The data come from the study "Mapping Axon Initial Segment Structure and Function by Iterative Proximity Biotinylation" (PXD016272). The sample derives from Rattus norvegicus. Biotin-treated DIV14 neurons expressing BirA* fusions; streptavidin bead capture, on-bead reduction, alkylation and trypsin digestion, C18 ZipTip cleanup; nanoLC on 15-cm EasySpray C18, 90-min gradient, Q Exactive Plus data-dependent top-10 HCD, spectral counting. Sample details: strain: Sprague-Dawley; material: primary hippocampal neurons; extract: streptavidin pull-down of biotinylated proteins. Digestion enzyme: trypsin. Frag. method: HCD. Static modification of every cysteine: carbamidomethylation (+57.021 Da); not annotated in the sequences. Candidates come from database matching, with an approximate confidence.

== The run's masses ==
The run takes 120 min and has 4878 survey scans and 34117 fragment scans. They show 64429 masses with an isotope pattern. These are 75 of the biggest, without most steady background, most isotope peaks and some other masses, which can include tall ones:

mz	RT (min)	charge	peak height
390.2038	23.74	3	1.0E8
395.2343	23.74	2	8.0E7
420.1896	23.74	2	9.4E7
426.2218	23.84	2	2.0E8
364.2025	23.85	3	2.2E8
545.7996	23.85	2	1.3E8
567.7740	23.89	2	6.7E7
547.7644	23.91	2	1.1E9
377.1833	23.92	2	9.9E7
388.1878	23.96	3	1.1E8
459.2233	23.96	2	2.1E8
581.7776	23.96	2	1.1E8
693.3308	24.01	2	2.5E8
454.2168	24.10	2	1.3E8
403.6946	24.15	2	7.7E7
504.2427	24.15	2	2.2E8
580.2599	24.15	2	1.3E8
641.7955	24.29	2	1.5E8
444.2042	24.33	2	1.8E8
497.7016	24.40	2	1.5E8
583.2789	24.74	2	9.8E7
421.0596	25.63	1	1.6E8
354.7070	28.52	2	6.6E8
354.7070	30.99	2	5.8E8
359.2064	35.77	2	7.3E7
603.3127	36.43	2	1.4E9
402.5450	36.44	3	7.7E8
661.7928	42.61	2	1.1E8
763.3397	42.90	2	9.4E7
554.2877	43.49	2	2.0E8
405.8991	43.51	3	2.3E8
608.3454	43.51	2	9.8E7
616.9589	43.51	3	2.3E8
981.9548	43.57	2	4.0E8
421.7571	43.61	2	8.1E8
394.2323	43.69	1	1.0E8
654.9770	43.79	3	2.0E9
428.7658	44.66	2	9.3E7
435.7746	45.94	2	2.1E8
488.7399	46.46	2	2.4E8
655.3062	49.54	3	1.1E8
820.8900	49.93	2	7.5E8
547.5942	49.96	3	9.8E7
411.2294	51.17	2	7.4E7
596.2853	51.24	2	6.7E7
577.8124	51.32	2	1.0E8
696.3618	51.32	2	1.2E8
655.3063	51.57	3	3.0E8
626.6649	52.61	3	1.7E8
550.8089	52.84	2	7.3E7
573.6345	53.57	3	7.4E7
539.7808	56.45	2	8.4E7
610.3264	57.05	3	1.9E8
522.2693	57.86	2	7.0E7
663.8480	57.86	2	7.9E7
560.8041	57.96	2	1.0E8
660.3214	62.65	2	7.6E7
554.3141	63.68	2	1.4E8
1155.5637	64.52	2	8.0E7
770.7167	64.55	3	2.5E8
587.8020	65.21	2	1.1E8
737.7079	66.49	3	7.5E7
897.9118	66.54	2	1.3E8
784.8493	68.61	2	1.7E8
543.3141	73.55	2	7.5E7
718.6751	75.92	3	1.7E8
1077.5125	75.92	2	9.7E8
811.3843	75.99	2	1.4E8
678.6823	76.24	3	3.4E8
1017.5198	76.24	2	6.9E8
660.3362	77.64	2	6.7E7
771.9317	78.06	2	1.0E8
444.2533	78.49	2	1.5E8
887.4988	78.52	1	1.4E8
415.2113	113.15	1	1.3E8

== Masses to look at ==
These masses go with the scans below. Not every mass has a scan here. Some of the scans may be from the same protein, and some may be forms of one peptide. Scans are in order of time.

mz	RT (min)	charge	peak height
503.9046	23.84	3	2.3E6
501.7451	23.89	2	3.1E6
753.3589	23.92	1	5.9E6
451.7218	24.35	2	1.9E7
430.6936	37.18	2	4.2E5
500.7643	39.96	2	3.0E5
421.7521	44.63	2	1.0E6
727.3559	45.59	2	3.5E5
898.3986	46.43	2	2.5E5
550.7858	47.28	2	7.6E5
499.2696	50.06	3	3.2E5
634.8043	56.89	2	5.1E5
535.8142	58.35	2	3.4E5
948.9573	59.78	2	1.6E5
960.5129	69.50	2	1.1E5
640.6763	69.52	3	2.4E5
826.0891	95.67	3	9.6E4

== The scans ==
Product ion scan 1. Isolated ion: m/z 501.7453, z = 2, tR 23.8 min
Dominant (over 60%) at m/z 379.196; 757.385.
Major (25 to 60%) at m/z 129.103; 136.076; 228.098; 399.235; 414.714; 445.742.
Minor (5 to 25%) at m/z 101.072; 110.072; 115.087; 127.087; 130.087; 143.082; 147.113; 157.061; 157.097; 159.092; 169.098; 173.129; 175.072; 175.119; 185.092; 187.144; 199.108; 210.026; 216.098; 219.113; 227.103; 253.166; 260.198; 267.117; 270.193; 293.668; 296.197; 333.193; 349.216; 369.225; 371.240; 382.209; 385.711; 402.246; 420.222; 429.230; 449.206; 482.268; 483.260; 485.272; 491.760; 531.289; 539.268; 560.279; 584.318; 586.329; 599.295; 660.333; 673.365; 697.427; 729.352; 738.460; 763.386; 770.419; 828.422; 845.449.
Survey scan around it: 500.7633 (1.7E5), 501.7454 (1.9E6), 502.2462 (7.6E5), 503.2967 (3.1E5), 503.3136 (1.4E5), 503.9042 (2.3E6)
Ranking:
1. SSAPEEAGVR | 0.99
Annotation:
175.119 y1
402.246 y4
531.289 y5
660.333 y6
757.385 y7
379.196 y7(2+)
828.422 y8
414.714 y8(2+)
175.072 b2
157.061 b2-H2O
228.098 b3-H2O

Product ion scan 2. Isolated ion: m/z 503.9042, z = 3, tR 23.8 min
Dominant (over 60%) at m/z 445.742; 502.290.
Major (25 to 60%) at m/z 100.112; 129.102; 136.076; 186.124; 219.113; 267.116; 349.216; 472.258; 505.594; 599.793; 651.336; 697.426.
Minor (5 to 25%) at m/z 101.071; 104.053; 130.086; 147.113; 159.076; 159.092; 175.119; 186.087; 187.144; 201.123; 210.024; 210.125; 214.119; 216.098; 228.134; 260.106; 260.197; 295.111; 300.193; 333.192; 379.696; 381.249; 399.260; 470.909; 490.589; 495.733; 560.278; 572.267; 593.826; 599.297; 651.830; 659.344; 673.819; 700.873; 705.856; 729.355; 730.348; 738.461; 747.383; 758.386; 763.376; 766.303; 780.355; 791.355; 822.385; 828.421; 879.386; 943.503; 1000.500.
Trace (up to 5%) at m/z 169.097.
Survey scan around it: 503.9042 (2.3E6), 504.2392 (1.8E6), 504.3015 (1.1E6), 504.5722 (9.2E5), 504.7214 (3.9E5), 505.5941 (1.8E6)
Ranking:
1. YMQSATVEQSHTK | 0.99
Annotation:
147.113 y1
472.258 y4
729.355 y6
828.421 y7
1000.500 y9
673.819 y12(2+)
295.111 b2
129.102 y1-H2O
130.086 y1-NH3
599.297 y11-H2O(2+)
599.793 y11-NH3(2+)
267.116 a2
101.071 Imm-Q
104.053 Imm-M
136.076 Imm-Y

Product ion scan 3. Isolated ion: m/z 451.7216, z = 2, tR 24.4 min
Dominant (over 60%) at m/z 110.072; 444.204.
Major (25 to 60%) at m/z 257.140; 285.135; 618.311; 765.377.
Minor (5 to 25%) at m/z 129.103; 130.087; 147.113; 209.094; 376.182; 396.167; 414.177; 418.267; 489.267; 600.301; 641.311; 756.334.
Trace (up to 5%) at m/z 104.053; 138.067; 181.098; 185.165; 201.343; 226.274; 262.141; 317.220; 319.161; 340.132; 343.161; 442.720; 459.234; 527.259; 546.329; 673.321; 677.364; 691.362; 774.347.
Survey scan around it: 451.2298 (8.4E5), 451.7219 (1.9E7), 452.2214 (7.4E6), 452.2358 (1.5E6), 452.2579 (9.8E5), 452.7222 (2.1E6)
Ranking:
1. HFELGGDK | 0.99
Annotation:
147.113 y1
262.141 y2
319.161 y3
376.182 y4
489.267 y5
618.311 y6
765.377 y7
285.135 b2
414.177 b3
527.259 b4
641.311 b6
756.334 b7
129.103 y1-H2O
130.087 y1-NH3
600.301 y6-H2O
396.167 b3-H2O
257.140 a2
442.720 precursor-H2O(2+)
343.161 internal LGGD
110.072 Imm-H

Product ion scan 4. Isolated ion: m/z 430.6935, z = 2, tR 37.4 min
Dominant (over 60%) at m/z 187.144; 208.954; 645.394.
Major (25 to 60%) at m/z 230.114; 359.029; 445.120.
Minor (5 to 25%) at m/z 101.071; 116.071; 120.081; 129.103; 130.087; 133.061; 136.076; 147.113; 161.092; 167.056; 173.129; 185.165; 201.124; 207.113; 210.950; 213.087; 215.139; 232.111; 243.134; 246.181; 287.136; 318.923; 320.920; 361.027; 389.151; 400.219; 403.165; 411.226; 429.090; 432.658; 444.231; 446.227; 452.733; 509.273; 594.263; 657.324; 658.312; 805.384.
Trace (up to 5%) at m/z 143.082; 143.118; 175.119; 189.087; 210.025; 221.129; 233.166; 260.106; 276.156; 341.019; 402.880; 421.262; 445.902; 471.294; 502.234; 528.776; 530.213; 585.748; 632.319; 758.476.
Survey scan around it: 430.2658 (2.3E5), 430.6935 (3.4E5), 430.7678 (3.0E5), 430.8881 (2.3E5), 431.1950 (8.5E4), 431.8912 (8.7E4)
Ranking:
1. LECVEPN | 0.80
2. none of these | 0.20
Annotation:
133.061 y1
230.114 y2
243.134 b2
403.165 b3
502.234 b4
213.087 y2-NH3
215.139 a2

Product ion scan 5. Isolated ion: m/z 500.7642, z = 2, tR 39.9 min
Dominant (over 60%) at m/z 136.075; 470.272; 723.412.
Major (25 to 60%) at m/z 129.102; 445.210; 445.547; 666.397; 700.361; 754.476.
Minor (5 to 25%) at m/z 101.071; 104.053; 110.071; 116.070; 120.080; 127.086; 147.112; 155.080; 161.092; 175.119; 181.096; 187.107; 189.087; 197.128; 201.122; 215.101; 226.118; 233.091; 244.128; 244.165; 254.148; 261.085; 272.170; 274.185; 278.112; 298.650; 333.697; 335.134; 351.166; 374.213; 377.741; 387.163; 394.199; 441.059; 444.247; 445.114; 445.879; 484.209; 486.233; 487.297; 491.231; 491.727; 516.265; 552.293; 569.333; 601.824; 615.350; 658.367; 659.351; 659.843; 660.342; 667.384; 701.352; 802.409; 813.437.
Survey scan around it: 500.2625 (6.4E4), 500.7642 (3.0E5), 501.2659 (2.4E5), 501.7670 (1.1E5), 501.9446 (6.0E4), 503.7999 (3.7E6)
Ranking:
1. YNGPVPTPR | 0.99
Annotation:
175.119 y1
272.170 y2
470.272 y4
569.333 y5
666.397 y6
333.697 y6(2+)
723.412 y7
278.112 b2
335.134 b3
261.085 b2-NH3
254.148 internal GPV
136.075 Imm-Y

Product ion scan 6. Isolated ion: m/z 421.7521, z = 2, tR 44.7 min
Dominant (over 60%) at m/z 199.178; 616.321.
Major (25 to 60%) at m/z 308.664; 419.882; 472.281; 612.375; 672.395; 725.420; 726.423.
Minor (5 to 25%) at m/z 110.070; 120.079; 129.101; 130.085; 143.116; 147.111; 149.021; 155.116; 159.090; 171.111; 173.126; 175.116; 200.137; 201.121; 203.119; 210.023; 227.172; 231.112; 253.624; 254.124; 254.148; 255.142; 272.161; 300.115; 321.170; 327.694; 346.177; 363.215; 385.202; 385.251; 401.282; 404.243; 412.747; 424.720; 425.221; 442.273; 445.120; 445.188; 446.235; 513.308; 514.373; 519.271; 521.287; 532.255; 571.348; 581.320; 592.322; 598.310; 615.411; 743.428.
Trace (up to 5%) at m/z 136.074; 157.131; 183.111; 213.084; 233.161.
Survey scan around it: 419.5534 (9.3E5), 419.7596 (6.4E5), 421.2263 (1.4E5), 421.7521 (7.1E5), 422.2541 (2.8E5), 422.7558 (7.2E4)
Ranking:
1. VMVAGPLR | 0.85
2. LIPDSIGK | 0.05
Annotation (first sequence):
175.116 y1
385.251 y3
442.273 y4
513.308 y5
612.375 y6
231.112 b2
203.119 a2

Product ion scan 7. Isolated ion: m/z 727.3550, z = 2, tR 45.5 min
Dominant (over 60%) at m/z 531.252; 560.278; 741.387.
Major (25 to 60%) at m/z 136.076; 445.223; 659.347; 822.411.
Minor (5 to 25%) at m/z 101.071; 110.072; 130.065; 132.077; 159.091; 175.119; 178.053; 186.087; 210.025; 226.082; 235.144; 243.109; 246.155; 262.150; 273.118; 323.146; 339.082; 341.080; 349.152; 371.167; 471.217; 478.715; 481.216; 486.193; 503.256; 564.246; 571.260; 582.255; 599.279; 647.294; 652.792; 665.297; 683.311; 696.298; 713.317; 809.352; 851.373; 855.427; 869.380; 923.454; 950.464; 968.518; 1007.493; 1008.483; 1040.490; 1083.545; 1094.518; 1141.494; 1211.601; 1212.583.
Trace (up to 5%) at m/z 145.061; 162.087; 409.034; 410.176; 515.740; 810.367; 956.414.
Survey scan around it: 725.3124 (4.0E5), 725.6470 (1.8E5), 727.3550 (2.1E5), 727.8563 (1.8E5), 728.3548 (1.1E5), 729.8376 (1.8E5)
Ranking:
1. NQQDLNPIPGDSR | 0.99
Annotation:
175.119 y1
262.150 y2
531.252 y5
741.387 y7
855.427 y8
968.518 y9
1083.545 y10
1211.601 y11
243.109 b2
371.167 b3
486.193 b4
599.279 b5
713.317 b6
810.367 b7
923.454 b8
226.082 b2-NH3
582.255 b5-NH3
696.298 b6-NH3
471.217 internal QDLN
101.071 Imm-Q

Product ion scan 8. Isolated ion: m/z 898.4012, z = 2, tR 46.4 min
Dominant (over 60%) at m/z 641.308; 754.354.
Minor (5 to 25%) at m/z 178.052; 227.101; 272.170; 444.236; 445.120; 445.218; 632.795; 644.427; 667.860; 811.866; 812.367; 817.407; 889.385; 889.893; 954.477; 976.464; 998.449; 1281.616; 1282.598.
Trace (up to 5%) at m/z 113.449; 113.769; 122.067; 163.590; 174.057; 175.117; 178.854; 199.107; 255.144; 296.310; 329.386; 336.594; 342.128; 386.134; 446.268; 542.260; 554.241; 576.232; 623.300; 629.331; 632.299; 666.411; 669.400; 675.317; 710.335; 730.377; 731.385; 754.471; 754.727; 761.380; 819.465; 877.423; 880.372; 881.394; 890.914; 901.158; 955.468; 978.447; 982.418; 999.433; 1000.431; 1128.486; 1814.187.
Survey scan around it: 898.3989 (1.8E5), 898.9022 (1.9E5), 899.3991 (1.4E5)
Ranking:
1. (+42.01)-MDPEPTEHSTGGGSVPR | 0.99
Annotation:
175.117 y1
272.170 y2
629.331 y7
730.377 y8
817.407 y9
954.477 y10
542.260 y11(2+)
1281.616 y13
641.308 y13(2+)
754.354 y15(2+)
811.866 y16(2+)
174.057 b1
386.134 b3
255.144 y2-NH3
632.299 y13-H2O(2+)
632.795 y13-NH3(2+)
889.385 precursor-H2O(2+)
199.107 internal PT
227.101 internal PE
342.128 internal DPE
554.241 internal PEPTE
812.367 y16(2+) M+1
889.893 precursor-H2O(2+) M+1

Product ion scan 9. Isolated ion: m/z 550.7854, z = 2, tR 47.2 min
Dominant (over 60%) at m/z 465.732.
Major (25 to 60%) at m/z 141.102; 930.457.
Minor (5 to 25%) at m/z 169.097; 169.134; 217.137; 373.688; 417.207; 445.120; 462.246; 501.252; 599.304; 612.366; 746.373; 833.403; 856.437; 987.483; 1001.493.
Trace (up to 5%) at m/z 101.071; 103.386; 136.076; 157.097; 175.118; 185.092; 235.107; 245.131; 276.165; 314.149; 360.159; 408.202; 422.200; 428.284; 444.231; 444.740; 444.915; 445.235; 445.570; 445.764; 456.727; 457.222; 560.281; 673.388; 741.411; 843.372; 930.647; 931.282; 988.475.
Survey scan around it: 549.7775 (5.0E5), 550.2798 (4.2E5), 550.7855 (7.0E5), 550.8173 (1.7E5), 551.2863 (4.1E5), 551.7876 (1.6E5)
Ranking:
1. IMDEPSPLAK | 0.90
Annotation:
428.284 y4
612.366 y6
741.411 y7
856.437 y8
987.483 y9
245.131 b2
360.159 b3
217.137 a2

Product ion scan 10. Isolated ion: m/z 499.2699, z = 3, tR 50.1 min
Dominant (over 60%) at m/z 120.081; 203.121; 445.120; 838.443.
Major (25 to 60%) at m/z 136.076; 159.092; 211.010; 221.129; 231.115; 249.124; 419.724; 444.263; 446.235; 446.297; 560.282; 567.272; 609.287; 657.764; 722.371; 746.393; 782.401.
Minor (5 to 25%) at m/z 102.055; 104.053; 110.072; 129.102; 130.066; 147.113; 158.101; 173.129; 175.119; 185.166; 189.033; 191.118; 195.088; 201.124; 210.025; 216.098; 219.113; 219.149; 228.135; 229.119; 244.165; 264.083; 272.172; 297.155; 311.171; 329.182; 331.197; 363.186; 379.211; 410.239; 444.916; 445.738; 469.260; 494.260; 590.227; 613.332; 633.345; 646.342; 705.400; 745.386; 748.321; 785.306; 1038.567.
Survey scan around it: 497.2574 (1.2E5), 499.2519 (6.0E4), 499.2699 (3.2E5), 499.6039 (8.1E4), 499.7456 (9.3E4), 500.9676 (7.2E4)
Ranking:
1. MVINTVPQLHSEK | 0.99
Annotation:
147.113 y1
363.186 y3
613.332 y5
838.443 y7
419.724 y7(2+)
469.260 y8(2+)
1038.567 y9
633.345 y11(2+)
231.115 b2
129.102 y1-H2O
130.066 y2-NH3(2+)
203.121 a2
311.171 internal INT-H2O
329.182 internal INT
379.211 internal QLH
102.055 Imm-E
104.053 Imm-M
110.072 Imm-H

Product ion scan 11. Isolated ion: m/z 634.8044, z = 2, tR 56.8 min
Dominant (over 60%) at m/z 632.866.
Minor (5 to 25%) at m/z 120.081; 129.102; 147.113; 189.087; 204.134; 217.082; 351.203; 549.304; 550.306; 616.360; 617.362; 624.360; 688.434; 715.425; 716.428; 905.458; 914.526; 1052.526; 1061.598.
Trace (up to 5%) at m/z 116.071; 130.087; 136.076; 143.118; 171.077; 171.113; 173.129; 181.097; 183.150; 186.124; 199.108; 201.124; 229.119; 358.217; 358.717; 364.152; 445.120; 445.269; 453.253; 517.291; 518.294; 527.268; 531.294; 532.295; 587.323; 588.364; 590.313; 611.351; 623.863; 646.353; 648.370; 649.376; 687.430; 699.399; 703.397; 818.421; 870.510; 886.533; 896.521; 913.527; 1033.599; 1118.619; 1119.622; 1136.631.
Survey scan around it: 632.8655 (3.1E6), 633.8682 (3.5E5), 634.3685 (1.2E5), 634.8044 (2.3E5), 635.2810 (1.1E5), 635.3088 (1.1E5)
Ranking:
1. SEFSDLEQSVK | 0.99
Annotation:
147.113 y1
590.313 y5
703.397 y6
818.421 y7
905.458 y8
1052.526 y9
217.082 b2
364.152 b3
129.102 y1-H2O
130.087 y1-NH3
189.087 a2
120.081 Imm-F

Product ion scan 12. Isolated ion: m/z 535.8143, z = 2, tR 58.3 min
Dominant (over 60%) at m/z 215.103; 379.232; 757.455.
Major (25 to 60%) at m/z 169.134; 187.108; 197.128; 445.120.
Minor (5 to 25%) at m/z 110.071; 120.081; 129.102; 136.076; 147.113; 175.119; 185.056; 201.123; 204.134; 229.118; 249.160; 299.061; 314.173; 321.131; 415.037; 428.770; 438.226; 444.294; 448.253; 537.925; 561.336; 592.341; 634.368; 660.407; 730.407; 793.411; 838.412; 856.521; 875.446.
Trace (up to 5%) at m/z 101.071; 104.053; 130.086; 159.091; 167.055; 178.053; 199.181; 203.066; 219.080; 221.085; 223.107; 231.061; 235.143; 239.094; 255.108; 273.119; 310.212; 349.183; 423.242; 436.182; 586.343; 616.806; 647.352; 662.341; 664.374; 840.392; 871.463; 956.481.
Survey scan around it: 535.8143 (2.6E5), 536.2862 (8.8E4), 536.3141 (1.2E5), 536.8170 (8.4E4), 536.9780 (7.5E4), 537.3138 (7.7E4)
Ranking:
1. DVVPVLVSSR | 0.99
Annotation:
175.119 y1
349.183 y3
448.253 y4
561.336 y5
660.407 y6
757.455 y7
379.232 y7(2+)
856.521 y8
428.770 y8(2+)
215.103 b2
314.173 b3
187.108 a2
169.134 internal VP-CO
197.128 internal VP
310.212 internal PVL

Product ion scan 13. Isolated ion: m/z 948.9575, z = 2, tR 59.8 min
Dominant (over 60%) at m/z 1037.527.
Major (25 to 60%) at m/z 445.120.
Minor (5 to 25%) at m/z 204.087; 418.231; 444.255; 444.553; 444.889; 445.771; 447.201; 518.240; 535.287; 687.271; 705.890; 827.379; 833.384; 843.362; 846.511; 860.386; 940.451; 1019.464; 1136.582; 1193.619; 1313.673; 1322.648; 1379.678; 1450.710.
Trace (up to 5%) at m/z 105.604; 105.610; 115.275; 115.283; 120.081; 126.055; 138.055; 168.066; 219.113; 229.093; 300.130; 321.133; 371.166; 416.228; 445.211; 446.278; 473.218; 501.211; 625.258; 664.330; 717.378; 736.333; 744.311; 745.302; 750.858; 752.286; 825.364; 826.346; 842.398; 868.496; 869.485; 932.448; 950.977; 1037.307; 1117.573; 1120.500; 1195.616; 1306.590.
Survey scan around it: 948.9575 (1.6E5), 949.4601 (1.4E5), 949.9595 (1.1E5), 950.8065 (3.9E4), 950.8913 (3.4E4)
Ranking:
1. AFNNAGEGVPLYESATTR | 0.99
Annotation:
535.287 y5
664.330 y6
827.379 y7
1037.527 y9
1136.582 y10
1193.619 y11
1322.648 y12
1379.678 y13
1450.710 y14
219.113 b2
447.201 b4
518.240 b5
860.386 b9
501.211 b5-NH3
687.271 b7-NH3
843.362 b9-NH3
940.451 precursor-NH3(2+)
229.093 internal NN
300.130 internal NNA
120.081 Imm-F

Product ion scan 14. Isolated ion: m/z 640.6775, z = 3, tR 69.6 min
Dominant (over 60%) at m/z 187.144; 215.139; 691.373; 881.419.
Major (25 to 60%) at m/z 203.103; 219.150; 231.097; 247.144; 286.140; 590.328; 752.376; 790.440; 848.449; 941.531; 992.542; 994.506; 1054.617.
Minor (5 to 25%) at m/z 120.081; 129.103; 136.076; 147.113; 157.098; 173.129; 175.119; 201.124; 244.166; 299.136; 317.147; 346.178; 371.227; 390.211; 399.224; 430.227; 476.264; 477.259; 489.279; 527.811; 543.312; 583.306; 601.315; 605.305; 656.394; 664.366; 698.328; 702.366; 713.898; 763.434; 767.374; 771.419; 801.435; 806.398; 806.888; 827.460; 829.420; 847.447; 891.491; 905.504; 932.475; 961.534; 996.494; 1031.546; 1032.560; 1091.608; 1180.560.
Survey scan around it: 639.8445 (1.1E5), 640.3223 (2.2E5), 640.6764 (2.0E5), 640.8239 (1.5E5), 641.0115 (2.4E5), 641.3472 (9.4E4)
Ranking:
1. TIMPDGTIVTTVTTVQSR | 0.99
Annotation:
175.119 y1
390.211 y3
489.279 y4
590.328 y5
691.373 y6
790.440 y7
891.491 y8
992.542 y9
1091.608 y10
215.139 b2
346.178 b3
829.420 b8
187.144 a2
371.227 internal GTIV
430.227 internal TTVQ
583.306 internal PDGTIV

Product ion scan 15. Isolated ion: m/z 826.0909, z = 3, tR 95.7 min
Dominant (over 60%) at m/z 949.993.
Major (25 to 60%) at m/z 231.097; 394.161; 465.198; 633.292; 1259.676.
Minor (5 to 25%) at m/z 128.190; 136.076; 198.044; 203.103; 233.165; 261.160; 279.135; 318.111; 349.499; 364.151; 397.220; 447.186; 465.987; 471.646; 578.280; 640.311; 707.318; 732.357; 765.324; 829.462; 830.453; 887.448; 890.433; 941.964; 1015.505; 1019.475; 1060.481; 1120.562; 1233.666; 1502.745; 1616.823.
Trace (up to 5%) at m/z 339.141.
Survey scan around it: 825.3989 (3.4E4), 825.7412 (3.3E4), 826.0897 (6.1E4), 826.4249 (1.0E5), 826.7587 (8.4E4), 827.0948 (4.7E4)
Ranking:
1. TEYAIPWLNEPSFVFADVIHK | 0.90
Annotation:
829.462 y7
1259.676 y11
949.993 y16(2+)
231.097 b2
394.161 b3
465.198 b4
578.280 b5
447.186 b4-H2O
203.103 a2
364.151 internal EYA
397.220 internal IPW
640.311 internal PWLNE
136.076 Imm-Y

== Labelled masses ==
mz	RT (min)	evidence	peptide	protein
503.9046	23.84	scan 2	YMQSATVEQSHTK	Sema4d
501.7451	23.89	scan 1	SSAPEEAGVR	C2cd2l
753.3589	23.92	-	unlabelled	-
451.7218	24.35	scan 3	HFELGGDK	Rpl36a
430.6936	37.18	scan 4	LECVEPN (uncertain)	Rpl36a, if the peptide is right
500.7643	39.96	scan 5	YNGPVPTPR	Sema4d
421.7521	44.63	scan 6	VMVAGPLR	Dcc
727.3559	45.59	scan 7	NQQDLNPIPGDSR	Dcc
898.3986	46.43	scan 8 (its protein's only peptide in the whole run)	(+42.01)-MDPEPTEHSTGGGSVPR	Slc3a2 (rests on one peptide)
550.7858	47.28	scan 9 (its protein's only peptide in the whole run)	IMDEPSPLAK	Acaca (rests on one peptide)
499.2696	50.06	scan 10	MVINTVPQLHSEK	Sema4d
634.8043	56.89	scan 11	SEFSDLEQSVK	Sema4d
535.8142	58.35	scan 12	DVVPVLVSSR	Dcc
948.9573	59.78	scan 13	AFNNAGEGVPLYESATTR	Dcc
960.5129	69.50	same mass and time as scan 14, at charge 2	TIMPDGTIVTTVTTVQSR	C2cd2l
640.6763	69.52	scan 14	TIMPDGTIVTTVTTVQSR	C2cd2l
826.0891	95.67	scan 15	TEYAIPWLNEPSFVFADVIHK	Sema4d

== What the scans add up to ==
- Scans 1 and 14: 2 peptides of RCG58016 (C2cd2l, Q5U2P5). These scans cover residues 77-86 and 438-455 of its 706 residues.
- Scans 2, 5, 10, 11 and 15: 5 peptides of Semaphorin-4D (Sema4d, A0A8I6G5Q1). These scans cover residues 199-219, 342-354, 358-366, 712-724 and 780-790 of its 862 residues.
- Scans 6, 7, 12 and 13: 4 peptides of Netrin receptor DCC (Dcc, Q63155). These scans cover residues 134-141, 176-188, 434-443 and 798-815 of its 1445 residues.